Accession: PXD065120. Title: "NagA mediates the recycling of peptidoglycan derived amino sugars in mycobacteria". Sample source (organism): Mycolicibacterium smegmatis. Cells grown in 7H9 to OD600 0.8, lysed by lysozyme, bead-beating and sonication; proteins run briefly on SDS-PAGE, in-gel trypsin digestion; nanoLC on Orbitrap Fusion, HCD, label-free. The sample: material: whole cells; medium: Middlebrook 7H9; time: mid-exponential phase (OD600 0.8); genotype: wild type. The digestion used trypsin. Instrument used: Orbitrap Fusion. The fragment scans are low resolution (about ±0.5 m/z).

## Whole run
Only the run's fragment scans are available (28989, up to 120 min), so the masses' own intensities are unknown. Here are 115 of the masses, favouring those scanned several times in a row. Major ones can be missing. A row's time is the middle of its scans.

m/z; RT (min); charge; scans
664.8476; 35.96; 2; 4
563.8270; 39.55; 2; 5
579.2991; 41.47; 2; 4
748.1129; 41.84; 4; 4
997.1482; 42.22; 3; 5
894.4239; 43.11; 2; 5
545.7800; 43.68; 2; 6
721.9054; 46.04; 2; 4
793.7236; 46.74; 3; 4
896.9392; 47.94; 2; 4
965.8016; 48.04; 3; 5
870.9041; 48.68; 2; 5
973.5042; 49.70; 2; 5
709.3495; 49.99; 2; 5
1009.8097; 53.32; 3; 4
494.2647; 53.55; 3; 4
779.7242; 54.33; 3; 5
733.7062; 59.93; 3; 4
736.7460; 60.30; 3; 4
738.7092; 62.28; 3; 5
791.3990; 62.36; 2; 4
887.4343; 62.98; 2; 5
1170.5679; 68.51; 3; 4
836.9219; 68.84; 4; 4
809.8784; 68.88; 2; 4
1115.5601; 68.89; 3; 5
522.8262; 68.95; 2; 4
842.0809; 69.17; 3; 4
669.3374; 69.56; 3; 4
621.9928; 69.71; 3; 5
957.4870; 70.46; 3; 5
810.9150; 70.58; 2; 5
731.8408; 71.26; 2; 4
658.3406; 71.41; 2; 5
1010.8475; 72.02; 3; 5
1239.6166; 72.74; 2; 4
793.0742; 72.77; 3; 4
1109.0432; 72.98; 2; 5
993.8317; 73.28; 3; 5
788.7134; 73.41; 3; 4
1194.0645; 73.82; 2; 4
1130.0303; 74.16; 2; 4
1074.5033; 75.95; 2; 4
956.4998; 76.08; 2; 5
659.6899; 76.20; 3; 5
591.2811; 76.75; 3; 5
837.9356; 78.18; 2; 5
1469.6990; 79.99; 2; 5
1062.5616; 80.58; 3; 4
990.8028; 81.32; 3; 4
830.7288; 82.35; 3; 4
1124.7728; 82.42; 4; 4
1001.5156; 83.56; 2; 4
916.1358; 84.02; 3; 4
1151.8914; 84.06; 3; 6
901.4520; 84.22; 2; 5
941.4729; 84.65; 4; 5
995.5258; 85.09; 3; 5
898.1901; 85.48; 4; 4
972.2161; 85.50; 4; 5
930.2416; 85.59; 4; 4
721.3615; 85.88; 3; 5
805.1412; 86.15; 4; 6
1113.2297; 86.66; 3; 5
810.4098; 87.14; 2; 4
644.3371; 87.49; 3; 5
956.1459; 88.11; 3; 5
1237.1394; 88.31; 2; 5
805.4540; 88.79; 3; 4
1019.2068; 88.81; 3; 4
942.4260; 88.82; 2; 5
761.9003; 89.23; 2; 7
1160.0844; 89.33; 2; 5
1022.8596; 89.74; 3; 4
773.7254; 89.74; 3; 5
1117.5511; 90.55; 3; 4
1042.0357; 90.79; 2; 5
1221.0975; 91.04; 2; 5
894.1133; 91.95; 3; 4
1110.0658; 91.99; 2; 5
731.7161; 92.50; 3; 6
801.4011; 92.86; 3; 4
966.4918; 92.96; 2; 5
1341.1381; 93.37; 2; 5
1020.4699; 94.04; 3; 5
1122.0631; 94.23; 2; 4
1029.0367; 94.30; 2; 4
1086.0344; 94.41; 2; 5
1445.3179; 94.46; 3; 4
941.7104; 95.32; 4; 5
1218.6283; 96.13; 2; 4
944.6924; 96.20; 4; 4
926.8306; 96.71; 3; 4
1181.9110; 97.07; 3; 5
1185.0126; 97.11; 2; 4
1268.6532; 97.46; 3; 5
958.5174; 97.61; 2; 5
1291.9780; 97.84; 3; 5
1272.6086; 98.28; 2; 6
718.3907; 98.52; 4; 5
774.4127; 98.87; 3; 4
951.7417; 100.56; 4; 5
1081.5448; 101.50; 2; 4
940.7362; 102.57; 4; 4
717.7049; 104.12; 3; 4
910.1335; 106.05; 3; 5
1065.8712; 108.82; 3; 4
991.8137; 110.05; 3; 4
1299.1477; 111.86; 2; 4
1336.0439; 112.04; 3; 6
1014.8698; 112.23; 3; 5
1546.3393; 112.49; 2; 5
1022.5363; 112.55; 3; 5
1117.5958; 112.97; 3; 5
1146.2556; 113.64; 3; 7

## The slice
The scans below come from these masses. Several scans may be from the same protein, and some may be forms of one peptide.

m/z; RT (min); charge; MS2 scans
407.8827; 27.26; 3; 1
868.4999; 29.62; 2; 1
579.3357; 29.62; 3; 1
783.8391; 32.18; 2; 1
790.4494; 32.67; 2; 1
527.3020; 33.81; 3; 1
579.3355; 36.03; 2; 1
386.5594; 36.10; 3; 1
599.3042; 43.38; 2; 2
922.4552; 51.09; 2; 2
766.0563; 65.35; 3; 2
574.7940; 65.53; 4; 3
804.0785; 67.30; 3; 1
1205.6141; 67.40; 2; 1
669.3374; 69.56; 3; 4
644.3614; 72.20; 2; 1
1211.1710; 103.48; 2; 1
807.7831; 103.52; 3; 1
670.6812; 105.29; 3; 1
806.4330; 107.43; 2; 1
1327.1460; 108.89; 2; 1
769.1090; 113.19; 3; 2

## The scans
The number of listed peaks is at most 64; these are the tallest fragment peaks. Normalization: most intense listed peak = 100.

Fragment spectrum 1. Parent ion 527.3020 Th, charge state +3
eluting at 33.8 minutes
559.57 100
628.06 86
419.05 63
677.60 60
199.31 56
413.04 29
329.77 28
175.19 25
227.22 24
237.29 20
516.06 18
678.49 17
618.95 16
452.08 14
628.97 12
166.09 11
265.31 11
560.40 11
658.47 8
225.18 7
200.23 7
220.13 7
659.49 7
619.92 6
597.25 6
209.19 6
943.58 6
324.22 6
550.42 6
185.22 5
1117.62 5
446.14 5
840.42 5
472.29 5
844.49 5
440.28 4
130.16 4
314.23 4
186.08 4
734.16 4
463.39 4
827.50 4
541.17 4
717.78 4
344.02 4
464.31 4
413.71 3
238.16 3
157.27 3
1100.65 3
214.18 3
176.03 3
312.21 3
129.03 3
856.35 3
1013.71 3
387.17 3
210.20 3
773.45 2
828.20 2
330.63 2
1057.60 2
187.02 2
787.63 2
ID: LIVHSSVADEVVRR
Reliability: firm
Next best: n/a
Fragment ions: y2++ (166.09); y1 (175.19); a2 (199.31); b2-H2O (209.19); b2 (227.22); y4++ (265.31); y2-NH3 (314.23); y5++ (329.77); y11+++ (419.05); y12+++ (452.08); b4 (463.39); y8++ (472.29); y9++ (516.06); b5 (550.42); y10++ (559.57); y11-H2O++ (618.95); y11++ (628.06); y5 (658.47); y12++ (677.60); y13++ (734.16); y6 (773.45); y7 (844.49); y8 (943.58); y10 (1117.62)

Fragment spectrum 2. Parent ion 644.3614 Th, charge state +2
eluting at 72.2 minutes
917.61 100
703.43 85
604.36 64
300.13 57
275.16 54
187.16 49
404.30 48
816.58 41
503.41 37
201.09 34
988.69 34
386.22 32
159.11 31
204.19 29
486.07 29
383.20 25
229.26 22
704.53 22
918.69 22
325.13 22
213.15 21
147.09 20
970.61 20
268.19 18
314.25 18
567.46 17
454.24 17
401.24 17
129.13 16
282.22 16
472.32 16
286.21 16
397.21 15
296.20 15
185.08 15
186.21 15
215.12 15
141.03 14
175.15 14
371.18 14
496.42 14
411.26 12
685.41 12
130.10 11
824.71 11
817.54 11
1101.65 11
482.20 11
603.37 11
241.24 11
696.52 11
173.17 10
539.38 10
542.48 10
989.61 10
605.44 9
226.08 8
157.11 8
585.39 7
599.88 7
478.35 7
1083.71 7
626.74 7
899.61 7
ID: ADLATLVTVEAGK
Reliability: firm
Next best: n/a
Fragment ions: y1-H2O (129.13); y1 (147.09); a2 (159.11); b2 (187.16); y2 (204.19); y3 (275.16); b3-H2O (282.22); b3 (300.13); b4 (371.18); y4-H2O (386.22); y4 (404.30); b5-H2O (454.24); b5 (472.32); y5 (503.41); b6-H2O (567.46); b6 (585.39); y12-H2O++ (599.88); y6 (604.36); y6 isotope (605.44); y7-H2O (685.41); y7 (703.43); y7 isotope (704.53); y8 (816.58); y8 isotope (817.54); y9-H2O (899.61); y9 (917.61); y9 isotope (918.69); y10-H2O (970.61); y10 (988.69); y10 isotope (989.61); y11-H2O (1083.71); y11 (1101.65)

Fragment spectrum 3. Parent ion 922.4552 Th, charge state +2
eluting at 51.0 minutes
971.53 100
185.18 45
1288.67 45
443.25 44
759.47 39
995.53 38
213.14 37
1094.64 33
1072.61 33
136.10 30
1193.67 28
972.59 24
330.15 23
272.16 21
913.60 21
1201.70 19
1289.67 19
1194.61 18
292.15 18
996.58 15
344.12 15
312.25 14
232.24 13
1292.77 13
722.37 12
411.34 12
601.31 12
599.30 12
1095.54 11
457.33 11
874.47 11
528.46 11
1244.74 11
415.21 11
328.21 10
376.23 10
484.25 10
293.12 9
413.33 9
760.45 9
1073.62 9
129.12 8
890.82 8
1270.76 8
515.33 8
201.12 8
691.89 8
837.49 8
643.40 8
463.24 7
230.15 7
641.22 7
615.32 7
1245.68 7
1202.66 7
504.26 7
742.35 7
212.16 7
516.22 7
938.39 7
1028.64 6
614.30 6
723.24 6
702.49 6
ID: IVDDISETPDGTQQLGR
Reliability: firm
Next best: n/a
Fragment ions: a2 (185.18); b2 (213.14); y2 (232.24); b3 (328.21); a4 (415.21); b4 (443.25); y5 or y11++ (601.31); a6 (615.32); b6 (643.40); y6 (702.49); y7-NH3 (742.35); y7 (759.47); y7 isotope (760.45); y8 (874.47); p-H2O++ (913.60); y9 (971.53); y9 isotope (972.59); y10 (1072.61); y10 isotope (1073.62); y11 (1201.70); y11 isotope (1202.66); y12 (1288.67); y12 isotope (1289.67)

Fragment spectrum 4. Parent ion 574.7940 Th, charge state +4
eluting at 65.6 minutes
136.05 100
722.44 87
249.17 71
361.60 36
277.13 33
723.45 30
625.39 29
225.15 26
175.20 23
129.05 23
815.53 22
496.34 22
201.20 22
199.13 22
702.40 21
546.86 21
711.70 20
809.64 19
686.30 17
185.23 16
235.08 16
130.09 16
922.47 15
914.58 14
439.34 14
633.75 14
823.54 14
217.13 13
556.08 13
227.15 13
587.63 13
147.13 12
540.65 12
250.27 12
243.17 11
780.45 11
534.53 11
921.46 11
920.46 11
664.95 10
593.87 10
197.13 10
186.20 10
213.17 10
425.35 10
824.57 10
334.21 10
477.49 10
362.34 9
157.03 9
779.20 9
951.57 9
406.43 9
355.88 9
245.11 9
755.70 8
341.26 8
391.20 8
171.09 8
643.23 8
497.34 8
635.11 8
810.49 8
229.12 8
ID: YLEPFAHTVGVMQTPEALHR
Reliability: firm
Next best: n/a
Fragment ions: Imm-Y (136.05); y1 (175.20); y3++ (213.17); a2 (249.17); b2 (277.13); y6++ or b6++ (361.60); y3 (425.35); y4 (496.34); y4 isotope (497.34); y5 (625.39); y6 (722.44); y6 isotope (723.45); y7 (823.54); y8 (951.57)

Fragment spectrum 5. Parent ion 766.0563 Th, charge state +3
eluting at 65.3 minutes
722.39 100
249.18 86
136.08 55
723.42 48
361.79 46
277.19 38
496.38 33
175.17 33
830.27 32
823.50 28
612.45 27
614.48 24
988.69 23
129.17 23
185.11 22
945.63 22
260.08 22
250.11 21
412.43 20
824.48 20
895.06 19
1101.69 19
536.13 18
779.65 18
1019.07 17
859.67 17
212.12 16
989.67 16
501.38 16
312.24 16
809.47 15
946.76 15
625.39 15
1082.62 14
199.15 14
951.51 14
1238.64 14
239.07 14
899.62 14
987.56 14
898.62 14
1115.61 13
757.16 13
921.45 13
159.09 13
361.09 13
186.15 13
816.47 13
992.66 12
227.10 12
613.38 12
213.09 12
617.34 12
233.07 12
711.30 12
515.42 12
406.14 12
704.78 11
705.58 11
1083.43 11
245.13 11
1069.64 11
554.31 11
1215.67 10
The same neutral mass as scan 4, at another charge and at about the same time. The peaks in common include scan 4's b2, y1, y4, y5, y6, y7 and y8.
ID: YLEPFAHTVGVMQTPEALHR
Reliability: firm
Next best: n/a
Fragment ions: Imm-Y (136.08); y1 (175.17); a2 (249.18); b2 (277.19); y2 (312.24); y6++ (361.79); b3 (406.14); y7++ (412.43); y4 (496.38); y5 (625.39); y6 (722.39); y6 isotope (723.42); y7 (823.50); y7 isotope (824.48); y8 (951.51); y9 (1082.62); y9 isotope (1083.43); b10 (1115.61); y11 (1238.64)

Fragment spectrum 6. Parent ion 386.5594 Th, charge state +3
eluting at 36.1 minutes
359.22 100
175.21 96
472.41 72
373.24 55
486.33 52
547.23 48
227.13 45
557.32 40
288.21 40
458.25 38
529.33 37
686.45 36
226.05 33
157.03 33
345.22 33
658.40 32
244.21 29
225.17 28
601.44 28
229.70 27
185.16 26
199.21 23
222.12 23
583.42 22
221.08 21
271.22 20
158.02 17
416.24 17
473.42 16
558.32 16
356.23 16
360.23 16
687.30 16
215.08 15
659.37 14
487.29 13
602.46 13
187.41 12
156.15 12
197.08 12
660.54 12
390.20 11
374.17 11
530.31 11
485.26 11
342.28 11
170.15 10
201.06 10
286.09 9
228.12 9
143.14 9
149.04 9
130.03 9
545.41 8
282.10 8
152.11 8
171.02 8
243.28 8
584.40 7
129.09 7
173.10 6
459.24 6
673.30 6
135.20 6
ID: SREIAELAIR
Reliability: firm
Next best: n/a
Fragment ions: y1 (175.21); b2-NH3 (227.13); b2 (244.21); y2-NH3 (271.22); y2 (288.21); y3-NH3 (342.28); a3 (345.22); b3-NH3 (356.23); y3 (359.22); y3 isotope (360.23); b3 (373.24); b3 isotope (374.17); y8++ (458.25); y4 (472.41); y4 isotope (473.42); b4 (486.33); b4 isotope (487.29); b5 (557.32); b5 isotope (558.32); y5 (601.44); y5 isotope (602.46); b6 (686.45); b6 isotope (687.30)

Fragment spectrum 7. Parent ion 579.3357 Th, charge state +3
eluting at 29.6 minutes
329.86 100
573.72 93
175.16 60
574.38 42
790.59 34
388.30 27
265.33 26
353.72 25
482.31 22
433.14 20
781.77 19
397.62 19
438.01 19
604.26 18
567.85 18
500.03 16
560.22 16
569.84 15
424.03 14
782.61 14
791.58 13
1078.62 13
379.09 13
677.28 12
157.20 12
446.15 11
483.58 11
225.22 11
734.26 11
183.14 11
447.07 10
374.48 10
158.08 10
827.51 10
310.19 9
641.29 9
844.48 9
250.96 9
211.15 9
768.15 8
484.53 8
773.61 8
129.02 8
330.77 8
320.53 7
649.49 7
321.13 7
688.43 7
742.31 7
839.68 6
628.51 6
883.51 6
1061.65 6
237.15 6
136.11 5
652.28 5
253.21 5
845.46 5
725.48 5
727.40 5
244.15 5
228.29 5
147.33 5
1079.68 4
Against scan 1, this peptide measures about 156.10 Da heavier. Recurring here: that scan's y1, y5++, y6, y7, y12++ and y13++.
ID: RLIVHSSVADEVVRR
Reliability: firm
Next best: n/a
Fragment ions: a1 (129.02); y1 (175.16); b2-NH3 (253.21); y4++ or b7+++ (265.33); b5++ (310.19); y5++ (329.86); b6++ (353.72); b7-H2O++ (388.30); b8-H2O++ (438.01); b4 or b9++ (482.31); p-H2O+++ (573.72); b11++ (604.26); y5-NH3 (641.29); y12++ (677.28); b6-H2O (688.43); y13++ (734.26); y6 (773.61); b14++ or y14-H2O++ (781.77); y14++ (790.59); y7 (844.48); y7 isotope (845.46); b10-NH3 (1061.65); b10 (1078.62); b10 isotope (1079.68)

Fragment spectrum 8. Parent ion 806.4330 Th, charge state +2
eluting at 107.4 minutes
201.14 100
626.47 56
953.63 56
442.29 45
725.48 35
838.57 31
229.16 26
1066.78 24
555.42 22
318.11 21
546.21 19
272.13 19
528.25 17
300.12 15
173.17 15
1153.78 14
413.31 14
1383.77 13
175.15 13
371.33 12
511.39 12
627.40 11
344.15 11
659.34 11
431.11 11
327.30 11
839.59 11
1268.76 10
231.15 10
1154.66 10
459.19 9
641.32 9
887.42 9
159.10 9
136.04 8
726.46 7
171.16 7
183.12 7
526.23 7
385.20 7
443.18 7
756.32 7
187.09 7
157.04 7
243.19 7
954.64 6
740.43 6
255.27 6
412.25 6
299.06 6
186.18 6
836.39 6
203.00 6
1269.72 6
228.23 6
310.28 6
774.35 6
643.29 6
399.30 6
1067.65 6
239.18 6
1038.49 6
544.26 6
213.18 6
ID: DIDDSLDLVAIAVRP
Reliability: firm
Next best: n/a
Fragment ions: a2 (201.14); b2 (229.16); y2-NH3 (255.27); y2 (272.13); b3 (344.15); y3 (371.33); y4 (442.29); y4 isotope (443.18); b4 (459.19); b5-H2O (528.25); b5 (546.21); y5 (555.42); y6 (626.47); y6 isotope (627.40); b6-H2O (641.32); b6 (659.34); y7 (725.48); y7 isotope (726.46); b7-H2O (756.32); b7 (774.35); y8 (838.57); y8 isotope (839.59); b8 (887.42); y9 (953.63); y9 isotope (954.64); y10 (1066.78); y10 isotope (1067.65); y11 (1153.78); y11 isotope (1154.66); y12 (1268.76); y12 isotope (1269.72); y13 (1383.77)

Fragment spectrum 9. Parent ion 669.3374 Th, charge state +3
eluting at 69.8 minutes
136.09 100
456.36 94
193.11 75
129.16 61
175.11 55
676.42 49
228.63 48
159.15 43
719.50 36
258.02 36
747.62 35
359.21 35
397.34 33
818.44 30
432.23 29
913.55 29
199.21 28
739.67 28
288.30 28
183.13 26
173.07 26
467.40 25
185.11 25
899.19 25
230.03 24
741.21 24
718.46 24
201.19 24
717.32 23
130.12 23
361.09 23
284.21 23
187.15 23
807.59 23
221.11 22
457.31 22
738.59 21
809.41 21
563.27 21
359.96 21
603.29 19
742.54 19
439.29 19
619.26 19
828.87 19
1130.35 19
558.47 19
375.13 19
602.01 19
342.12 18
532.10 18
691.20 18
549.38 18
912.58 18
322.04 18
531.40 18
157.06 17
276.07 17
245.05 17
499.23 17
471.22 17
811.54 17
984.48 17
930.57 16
ID: DKGVVGFDIAGAEAGYPPSR
Reliability: good
Next best: n/a
Fragment ions: Imm-Y (136.09); y1-H2O (157.06); y1 (175.11); y4++ (228.63); b3-NH3 (284.21); y3 (359.21); y4 (456.36); y4 isotope (457.31); b5 (499.23); y5 (619.26); y6 (676.42); y7 (747.62); b8 (818.44); b9-H2O (913.55); y9-NH3 (930.57)

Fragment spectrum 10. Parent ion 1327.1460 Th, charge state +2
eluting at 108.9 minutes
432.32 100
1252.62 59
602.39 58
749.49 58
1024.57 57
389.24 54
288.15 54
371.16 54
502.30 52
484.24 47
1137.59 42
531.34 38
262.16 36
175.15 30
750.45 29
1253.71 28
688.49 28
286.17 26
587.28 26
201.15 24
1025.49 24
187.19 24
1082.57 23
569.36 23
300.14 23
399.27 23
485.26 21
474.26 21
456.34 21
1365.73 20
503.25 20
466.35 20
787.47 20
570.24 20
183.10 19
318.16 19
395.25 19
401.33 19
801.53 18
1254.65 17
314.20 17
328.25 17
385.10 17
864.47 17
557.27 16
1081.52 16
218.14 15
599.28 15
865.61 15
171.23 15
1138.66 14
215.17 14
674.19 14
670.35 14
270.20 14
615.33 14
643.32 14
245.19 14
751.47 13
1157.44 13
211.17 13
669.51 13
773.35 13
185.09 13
ID: ITSEALGEVQEMIDIC[Carbamidomethyl]DFAVGLSR
Reliability: firm
Next best: n/a
Fragment ions: y1 (175.15); a2 (187.19); b2 (215.17); y2-NH3 (245.19); y2 (262.16); y4 (432.32); a5 (474.26); b5-H2O (484.24); b5 (502.30); b5 isotope (503.25); y5 (531.34); a6 (587.28); y6 (602.39); b6 (615.33); y7 (749.49); y7 isotope (750.45); a8 (773.35); b8 (801.53); y8 (864.47); y9 (1024.57); y9 isotope (1025.49); y10 (1137.59); y10 isotope (1138.66); y11 (1252.62); y11 isotope (1253.71); y12 (1365.73)

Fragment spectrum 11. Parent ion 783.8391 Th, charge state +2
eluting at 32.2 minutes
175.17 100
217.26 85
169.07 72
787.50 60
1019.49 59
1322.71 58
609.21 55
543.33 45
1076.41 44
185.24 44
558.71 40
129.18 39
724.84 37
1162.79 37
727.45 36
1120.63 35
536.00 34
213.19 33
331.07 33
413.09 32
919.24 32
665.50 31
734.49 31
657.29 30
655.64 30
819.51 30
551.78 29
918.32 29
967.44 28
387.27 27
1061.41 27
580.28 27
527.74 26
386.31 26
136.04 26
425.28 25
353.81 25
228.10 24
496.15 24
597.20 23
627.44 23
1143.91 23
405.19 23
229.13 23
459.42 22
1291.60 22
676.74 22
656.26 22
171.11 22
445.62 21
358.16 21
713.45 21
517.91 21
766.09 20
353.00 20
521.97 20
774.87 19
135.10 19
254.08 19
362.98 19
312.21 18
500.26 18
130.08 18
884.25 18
ID: LMSDTTMSQEMHR
Reliability: firm
Next best: n/a
Fragment ions: y1 (175.17); a2 (217.26); y2 (312.21); y3-H2O (425.28); y12++ (727.45); p-H2O++ (774.87); y6 (787.50); y8 (1019.49); y9 (1120.63); y11 (1322.71)

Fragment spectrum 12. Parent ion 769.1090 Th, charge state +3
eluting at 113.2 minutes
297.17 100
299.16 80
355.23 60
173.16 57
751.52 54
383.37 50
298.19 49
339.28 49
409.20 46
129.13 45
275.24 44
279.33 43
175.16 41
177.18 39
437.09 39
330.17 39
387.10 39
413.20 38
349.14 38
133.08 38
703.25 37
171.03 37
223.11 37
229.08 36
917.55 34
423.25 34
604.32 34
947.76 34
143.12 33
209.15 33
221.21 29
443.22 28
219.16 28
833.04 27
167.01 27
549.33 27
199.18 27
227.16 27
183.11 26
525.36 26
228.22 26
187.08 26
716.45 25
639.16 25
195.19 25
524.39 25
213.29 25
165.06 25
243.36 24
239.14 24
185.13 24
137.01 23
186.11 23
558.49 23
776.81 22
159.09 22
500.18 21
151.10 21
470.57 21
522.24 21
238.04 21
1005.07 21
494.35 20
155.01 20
Compared with scan 2, the neutral mass is about 1017.60 Da heavier. The peaks in common include scan 2's y3, y6, y7 and y9.
ID: LGQLLVEHKADLATLVTVEAGK
Reliability: firm
Next best: n/a
Fragment ions: y1-H2O (129.13); a2 (143.12); b2 (171.03); y2-NH3 (187.08); y3 (275.24); b3 (299.16); b5 (525.36); y6 (604.32); y7 (703.25); y15++ (776.81); y9 (917.55); y18++ (947.76)

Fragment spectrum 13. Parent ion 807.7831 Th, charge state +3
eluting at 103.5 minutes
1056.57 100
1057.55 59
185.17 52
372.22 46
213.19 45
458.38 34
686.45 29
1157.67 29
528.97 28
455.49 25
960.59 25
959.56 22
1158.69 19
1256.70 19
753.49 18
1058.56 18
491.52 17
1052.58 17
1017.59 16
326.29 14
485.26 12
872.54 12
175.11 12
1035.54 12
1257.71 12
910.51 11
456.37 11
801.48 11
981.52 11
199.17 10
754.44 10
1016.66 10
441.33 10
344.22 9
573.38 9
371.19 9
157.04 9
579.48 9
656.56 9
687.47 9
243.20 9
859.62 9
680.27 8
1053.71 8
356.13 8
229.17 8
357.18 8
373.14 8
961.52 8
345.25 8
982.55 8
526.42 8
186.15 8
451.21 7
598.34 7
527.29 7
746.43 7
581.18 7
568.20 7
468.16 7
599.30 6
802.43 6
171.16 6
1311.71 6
ID: VLLELGGNNAAIVTPSADLDLAVR
Reliability: firm
Next best: n/a
Fragment ions: y1 (175.11); a2 (185.17); b2 (213.19); b3 (326.29); y4-NH3 (441.33); y4 (458.38); y10++ (528.97); y5 (573.38); y11++ (579.48); y6 (686.45); y6 isotope (687.47); y7 (801.48); y7 isotope (802.43); b18-H2O++ (859.62); y8 (872.54); b9 (910.51); y9 (959.56); b10 (981.52); b11-NH3 (1035.54); b11 (1052.58); b11 isotope (1053.71); y10 (1056.57); y10 isotope (1057.55); y11 (1157.67); y11 isotope (1158.69); y12 (1256.70); y12 isotope (1257.71)

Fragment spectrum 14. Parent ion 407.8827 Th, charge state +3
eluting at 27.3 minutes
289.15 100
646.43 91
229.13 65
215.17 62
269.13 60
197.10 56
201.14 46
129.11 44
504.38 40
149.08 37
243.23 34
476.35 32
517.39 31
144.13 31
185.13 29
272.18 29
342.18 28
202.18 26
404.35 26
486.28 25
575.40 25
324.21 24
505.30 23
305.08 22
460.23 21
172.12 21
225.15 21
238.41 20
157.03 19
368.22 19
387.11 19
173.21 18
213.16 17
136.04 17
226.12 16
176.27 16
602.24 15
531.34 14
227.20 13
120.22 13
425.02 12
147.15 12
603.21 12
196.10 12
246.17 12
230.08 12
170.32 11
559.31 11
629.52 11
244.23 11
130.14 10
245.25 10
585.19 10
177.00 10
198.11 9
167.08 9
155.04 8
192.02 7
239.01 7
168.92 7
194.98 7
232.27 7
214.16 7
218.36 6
ID: FRVTVNTDNR
Reliability: firm
Next best: n/a
Fragment ions: Imm-F (120.22); y2 (289.15); y3 (404.35); b4 (504.38)

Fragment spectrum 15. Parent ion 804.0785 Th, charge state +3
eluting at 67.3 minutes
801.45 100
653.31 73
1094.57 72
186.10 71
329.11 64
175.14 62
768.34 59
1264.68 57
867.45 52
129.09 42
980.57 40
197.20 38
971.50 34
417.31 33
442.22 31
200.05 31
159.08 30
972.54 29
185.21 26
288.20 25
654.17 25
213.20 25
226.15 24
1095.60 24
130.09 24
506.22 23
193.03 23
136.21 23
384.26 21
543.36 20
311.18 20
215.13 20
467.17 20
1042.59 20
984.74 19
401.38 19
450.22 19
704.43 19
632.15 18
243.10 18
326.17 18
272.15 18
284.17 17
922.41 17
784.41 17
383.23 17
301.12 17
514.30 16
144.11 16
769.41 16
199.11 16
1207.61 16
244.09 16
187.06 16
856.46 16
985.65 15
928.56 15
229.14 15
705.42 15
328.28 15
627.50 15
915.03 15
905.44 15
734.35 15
ID: [Acetyl]-TANITTDKPQGAGAAGLPTADELR
Reliability: firm
Next best: n/a
Fragment ions: b1 (144.11); y1 (175.14); b2 (215.13); y2 (288.20); a3 (301.12); b3-H2O (311.18); b3 (329.11); y7++ (401.38); y3 (417.31); b4 (442.22); y4-H2O (514.30); b5 (543.36); y6 (704.43); y7-NH3 (784.41); y7 (801.45); y9 (971.50); y10 (1042.59); b10-H2O (1094.57)

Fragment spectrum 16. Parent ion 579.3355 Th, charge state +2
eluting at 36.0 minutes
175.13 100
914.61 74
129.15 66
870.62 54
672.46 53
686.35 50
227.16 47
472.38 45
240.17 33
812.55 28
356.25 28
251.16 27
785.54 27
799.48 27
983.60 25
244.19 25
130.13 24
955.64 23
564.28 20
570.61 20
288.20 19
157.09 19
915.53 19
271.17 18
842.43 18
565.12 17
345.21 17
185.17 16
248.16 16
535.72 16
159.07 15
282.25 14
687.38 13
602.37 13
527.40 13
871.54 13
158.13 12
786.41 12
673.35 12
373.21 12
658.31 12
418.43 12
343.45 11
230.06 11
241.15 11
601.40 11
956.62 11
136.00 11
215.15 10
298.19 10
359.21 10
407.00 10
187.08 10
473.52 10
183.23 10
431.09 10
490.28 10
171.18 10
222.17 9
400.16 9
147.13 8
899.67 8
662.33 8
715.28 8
The same neutral mass as scan 6, at another charge and at about the same time. Shared peaks include scan 6's b2, b3, b6, y1, y2, y3, y4 and y5.
ID: SREIAELAIR
Reliability: firm
Next best: n/a
Fragment ions: y1 (175.13); b2-NH3 (227.16); b2 (244.19); y2 (288.20); a3 (345.21); b3-NH3 (356.25); y3 (359.21); b3 (373.21); y4 (472.38); y4 isotope (473.52); p-H2O++ (570.61); y5 (601.40); y6 (672.46); y6 isotope (673.35); b6 (686.35); b6 isotope (687.38); y7 (785.54); y7 isotope (786.41); b7 (799.48); b8 (870.62); b8 isotope (871.54); y8 (914.61); y8 isotope (915.53); a9 (955.64); b9 (983.60)

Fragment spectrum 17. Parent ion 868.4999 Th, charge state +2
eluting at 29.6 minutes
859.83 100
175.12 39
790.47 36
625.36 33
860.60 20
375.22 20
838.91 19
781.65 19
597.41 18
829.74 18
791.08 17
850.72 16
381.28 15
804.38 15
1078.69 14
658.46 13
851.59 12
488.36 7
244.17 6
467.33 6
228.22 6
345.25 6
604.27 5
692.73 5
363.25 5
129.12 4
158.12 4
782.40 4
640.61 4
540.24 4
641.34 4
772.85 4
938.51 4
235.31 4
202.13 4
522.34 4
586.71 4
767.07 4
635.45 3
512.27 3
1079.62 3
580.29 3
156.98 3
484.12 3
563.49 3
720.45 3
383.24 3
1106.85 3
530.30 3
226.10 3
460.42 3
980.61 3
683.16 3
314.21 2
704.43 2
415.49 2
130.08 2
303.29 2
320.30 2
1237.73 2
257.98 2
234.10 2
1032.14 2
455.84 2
The same neutral mass as scan 7, in a different charge state and at about the same time. The peaks in common include that scan's b10, y1 and y14++.
ID: RLIVHSSVADEVVRR
Reliability: good
Next best: n/a
Fragment ions: a1 (129.12); y1-NH3 (158.12); y1 (175.12); y2-NH3 (314.21); b3 (383.24); y5-NH3 (641.34); y5 (658.46); b14++ or y14-H2O++ (781.65); y14++ (790.47); p-H2O++ (859.83); b10 (1078.69); b10 isotope (1079.62); y11-NH3 (1237.73)

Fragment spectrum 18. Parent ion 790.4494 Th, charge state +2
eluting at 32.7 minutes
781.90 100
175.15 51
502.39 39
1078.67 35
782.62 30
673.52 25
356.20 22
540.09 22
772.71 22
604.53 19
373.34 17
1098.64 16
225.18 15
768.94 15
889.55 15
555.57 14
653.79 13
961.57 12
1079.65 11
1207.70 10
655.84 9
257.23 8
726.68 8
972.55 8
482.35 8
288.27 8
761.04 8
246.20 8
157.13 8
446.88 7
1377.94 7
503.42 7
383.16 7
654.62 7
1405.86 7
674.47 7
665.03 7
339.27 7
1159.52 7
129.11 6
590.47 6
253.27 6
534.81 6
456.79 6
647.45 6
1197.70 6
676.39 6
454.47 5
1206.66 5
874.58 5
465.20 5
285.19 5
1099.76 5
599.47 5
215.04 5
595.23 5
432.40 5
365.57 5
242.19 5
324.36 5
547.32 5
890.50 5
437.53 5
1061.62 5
Compared with scan 17, this peptide measures about 156.10 Da lighter. Shared peaks include scan 17's b10 and y1. Moved by the same mass: scan 17's y5 to 502.39 (y4 here).
ID: RLIVHSSVADEVVR
Reliability: firm
Next best: n/a
Fragment ions: a1 (129.11); y1-H2O (157.13); y1 (175.15); a2 (242.19); b2-NH3 (253.27); y2-NH3 (257.23); y3-NH3 (356.20); y3 (373.34); b8++ (446.88); a4 (454.47); b4 (482.35); y4 (502.39); y4 isotope (503.42); b10++ (540.09); b11++ (604.53); y12++ (655.84); p-H2O++ (781.90); y9 (961.57); b10-NH3 (1061.62); b10 (1078.67); b10 isotope (1079.65); y10 (1098.64); y10 isotope (1099.76); y11 (1197.70); b11 (1207.70); a13 (1377.94)

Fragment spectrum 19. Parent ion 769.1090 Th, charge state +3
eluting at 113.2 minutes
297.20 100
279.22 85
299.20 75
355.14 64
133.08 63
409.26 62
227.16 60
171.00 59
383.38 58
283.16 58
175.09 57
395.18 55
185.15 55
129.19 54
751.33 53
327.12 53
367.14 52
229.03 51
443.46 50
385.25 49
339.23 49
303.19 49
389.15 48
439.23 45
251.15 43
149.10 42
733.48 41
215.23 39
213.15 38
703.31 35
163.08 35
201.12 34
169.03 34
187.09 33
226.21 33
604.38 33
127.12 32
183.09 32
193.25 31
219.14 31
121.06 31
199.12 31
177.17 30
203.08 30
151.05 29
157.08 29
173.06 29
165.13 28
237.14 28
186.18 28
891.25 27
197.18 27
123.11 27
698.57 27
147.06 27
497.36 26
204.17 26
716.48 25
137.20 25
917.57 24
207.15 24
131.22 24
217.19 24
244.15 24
Same precursor as scan 12 and at about the same time. Shared peaks include scan 12's b2, b3, y6, y7 and y9.
ID: LGQLLVEHKADLATLVTVEAGK
Reliability: good
Next best: n/a
Fragment ions: y1 (147.06); b2 (171.00); b3 (299.20); a5 or b14+++ (497.36); y6 (604.38); y7 (703.31); y17++ (891.25); y9 (917.57)

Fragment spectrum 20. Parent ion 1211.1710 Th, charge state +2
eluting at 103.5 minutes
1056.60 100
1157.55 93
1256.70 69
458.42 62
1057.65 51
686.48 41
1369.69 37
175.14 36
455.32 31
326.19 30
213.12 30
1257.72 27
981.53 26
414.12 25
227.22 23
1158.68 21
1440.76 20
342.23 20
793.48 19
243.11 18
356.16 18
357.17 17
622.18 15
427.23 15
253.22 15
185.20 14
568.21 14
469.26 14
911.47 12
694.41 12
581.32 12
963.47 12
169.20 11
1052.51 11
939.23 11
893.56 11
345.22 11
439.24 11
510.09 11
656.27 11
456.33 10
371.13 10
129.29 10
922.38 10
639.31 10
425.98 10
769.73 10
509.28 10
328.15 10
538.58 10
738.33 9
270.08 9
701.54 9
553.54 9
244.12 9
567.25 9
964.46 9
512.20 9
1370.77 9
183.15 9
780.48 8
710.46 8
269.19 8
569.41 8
The same neutral mass as scan 13, in a different charge state and at about the same time. The peaks in common include scan 13's b10, b11, y1, y4, y6, y10, y11 and y12.
ID: VLLELGGNNAAIVTPSADLDLAVR
Reliability: firm
Next best: n/a
Fragment ions: y1 (175.14); a2 (185.20); b2 (213.12); b3 (326.19); y3-NH3 (328.15); y3 (345.22); a4 (427.23); b4 (455.32); b4 isotope (456.33); y4 (458.42); y6 (686.48); b9-NH3 (893.56); b10-H2O (963.47); b10 (981.53); b11 (1052.51); y10 (1056.60); y10 isotope (1057.65); y11 (1157.55); y11 isotope (1158.68); y12 (1256.70); y12 isotope (1257.72); y13 (1369.69); y13 isotope (1370.77); y14 (1440.76)

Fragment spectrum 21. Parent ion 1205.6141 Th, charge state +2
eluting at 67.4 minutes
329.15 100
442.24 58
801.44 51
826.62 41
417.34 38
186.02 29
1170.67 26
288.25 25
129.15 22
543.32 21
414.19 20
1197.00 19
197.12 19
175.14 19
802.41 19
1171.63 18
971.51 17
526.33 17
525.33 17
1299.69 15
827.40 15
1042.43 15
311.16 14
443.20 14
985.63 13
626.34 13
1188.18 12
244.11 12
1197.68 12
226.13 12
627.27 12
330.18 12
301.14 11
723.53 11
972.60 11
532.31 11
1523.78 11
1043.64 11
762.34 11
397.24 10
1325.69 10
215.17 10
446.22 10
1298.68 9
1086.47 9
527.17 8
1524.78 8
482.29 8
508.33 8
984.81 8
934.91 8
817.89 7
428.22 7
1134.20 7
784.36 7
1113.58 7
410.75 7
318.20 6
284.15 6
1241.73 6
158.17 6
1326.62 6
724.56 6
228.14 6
Same neutral mass as scan 15, at another charge and at about the same time. Recurring here: scan 15's b4, b5, y1, y2, y3, y7, y9 and y10.
ID: [Acetyl]-TANITTDKPQGAGAAGLPTADELR
Reliability: firm
Next best: n/a
Fragment ions: y1-NH3 (158.17); y1 (175.14); b2-H2O (197.12); b2 (215.17); y2 (288.25); a3 (301.14); b3-H2O (311.16); b3 (329.15); a4 (414.19); y3 (417.34); b4 (442.24); b4 isotope (443.20); b5-H2O (525.33); b5-NH3 (526.33); y4 (532.31); b5 (543.32); b6-H2O (626.34); y16++ (762.34); y7-NH3 (784.36); y7 (801.44); y7 isotope (802.41); y17++ (826.62); y19++ (934.91); y9 (971.51); y9 isotope (972.60); y10 (1042.43); y11 (1113.58); y23++ (1134.20); y12 (1170.67); y12 isotope (1171.63); y13 (1241.73); y14 (1298.68); y16 (1523.78); y16 isotope (1524.78)

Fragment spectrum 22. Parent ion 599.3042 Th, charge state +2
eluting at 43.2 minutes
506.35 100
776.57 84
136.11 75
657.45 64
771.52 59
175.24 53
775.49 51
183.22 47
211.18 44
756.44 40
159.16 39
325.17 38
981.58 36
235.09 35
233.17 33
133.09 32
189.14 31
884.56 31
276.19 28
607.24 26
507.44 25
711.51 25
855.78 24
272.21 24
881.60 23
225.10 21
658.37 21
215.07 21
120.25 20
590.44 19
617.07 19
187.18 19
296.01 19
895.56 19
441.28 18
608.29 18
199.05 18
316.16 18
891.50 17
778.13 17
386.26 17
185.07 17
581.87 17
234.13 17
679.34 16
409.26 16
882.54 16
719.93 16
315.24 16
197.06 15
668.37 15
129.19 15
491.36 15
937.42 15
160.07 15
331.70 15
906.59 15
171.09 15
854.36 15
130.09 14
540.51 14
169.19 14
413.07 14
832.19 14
ID: DTPLNPFHTR
Reliability: firm
Next best: n/a
Fragment ions: Imm-F (120.25); y1 (175.24); a2 (189.14); y2 (276.19); y6++ (386.26); b4-H2O (409.26); y8++ (491.36); p-H2O++ (590.44); y5 (657.45); y5 isotope (658.37); y6 (771.52); y7 (884.56); y8 (981.58)

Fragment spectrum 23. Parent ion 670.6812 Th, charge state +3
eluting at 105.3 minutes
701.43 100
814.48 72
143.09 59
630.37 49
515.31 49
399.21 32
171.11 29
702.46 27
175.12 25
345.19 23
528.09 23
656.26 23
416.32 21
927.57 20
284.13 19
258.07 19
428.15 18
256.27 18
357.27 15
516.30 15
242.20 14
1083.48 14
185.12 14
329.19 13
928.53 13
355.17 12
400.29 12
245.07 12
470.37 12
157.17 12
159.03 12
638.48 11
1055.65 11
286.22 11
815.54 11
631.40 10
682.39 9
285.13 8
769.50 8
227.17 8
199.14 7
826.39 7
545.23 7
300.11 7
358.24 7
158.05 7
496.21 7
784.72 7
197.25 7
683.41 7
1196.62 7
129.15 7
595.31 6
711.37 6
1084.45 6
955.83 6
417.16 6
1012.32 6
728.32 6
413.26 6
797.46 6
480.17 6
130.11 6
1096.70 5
ID: AVADAPWDEQLLADVAAVR
Reliability: firm
Next best: n/a
Fragment ions: a2 (143.09); y1-H2O (157.17); Imm-W (159.03); b2 (171.11); y1 (175.12); b3 (242.20); y2-H2O (256.27); a4 (329.19); y3 (345.19); b4 (357.27); y4-NH3 (399.21); y4 (416.32); y4 isotope (417.16); b5 (428.15); y5 (515.31); y5 isotope (516.30); y6 (630.37); y6 isotope (631.40); y7 (701.43); y7 isotope (702.46); b7 (711.37); y8-NH3 (797.46); y8 (814.48); y8 isotope (815.54); b8 (826.39); y9 (927.57); y9 isotope (928.53); y10 (1055.65); b10 (1083.48); b10 isotope (1084.45); b11 (1196.62)

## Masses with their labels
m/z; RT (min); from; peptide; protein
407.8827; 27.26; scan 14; FRVTVNTDNR; add
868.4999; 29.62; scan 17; RLIVHSSVADEVVRR; pcd
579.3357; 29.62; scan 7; RLIVHSSVADEVVRR; pcd
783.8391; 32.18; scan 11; LMSDTTMSQEMHR; add
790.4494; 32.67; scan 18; RLIVHSSVADEVVR; pcd
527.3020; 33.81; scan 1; LIVHSSVADEVVRR; pcd
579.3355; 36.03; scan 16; SREIAELAIR; add
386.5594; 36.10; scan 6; SREIAELAIR; add
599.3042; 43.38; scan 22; DTPLNPFHTR; MSMEG_2350
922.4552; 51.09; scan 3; IVDDISETPDGTQQLGR; add
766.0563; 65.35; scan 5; YLEPFAHTVGVMQTPEALHR; add
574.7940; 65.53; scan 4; YLEPFAHTVGVMQTPEALHR; add
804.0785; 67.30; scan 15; [Acetyl]-TANITTDKPQGAGAAGLPTADELR; pcd
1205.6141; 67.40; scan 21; [Acetyl]-TANITTDKPQGAGAAGLPTADELR; pcd
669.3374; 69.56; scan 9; DKGVVGFDIAGAEAGYPPSR; add
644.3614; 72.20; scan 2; ADLATLVTVEAGK; pcd
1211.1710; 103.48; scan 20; VLLELGGNNAAIVTPSADLDLAVR; pcd
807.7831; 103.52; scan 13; VLLELGGNNAAIVTPSADLDLAVR; pcd
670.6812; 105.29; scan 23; AVADAPWDEQLLADVAAVR; MSMEG_2350
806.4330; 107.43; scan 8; DIDDSLDLVAIAVRP; MSMEG_2350
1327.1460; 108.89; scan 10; ITSEALGEVQEMIDIC[Carbamidomethyl]DFAVGLSR; pcd
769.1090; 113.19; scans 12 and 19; LGQLLVEHKADLATLVTVEAGK; pcd

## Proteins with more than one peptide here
- Scans 1, 2, 7, 10, 12, 13, 15, 17, 18, 19, 20 and 21: 8 peptides of aldehyde dehydrogenase (NAD(+)) (pcd, I7G4T8). These scans cover residues 2-25, 103-148, 279-302 and 321-335 of its 527 residues.
- Scans 3, 4, 5, 6, 9, 11, 14 and 16: 6 peptides of Adenosine deaminase (add, A0QT14). These scans cover residues 71-90, 163-172, 175-194, 240-256 and 297-319 of its 366 residues.
- Scans 8, 22 and 23: 3 peptides of Probable S-adenosylmethionine-dependent methyltransferase MSMEG_2350/MSMEI_2290 (MSMEG_2350, A0QUV5). These scans cover residues 154-163, 212-230 and 243-257 of its 257 residues.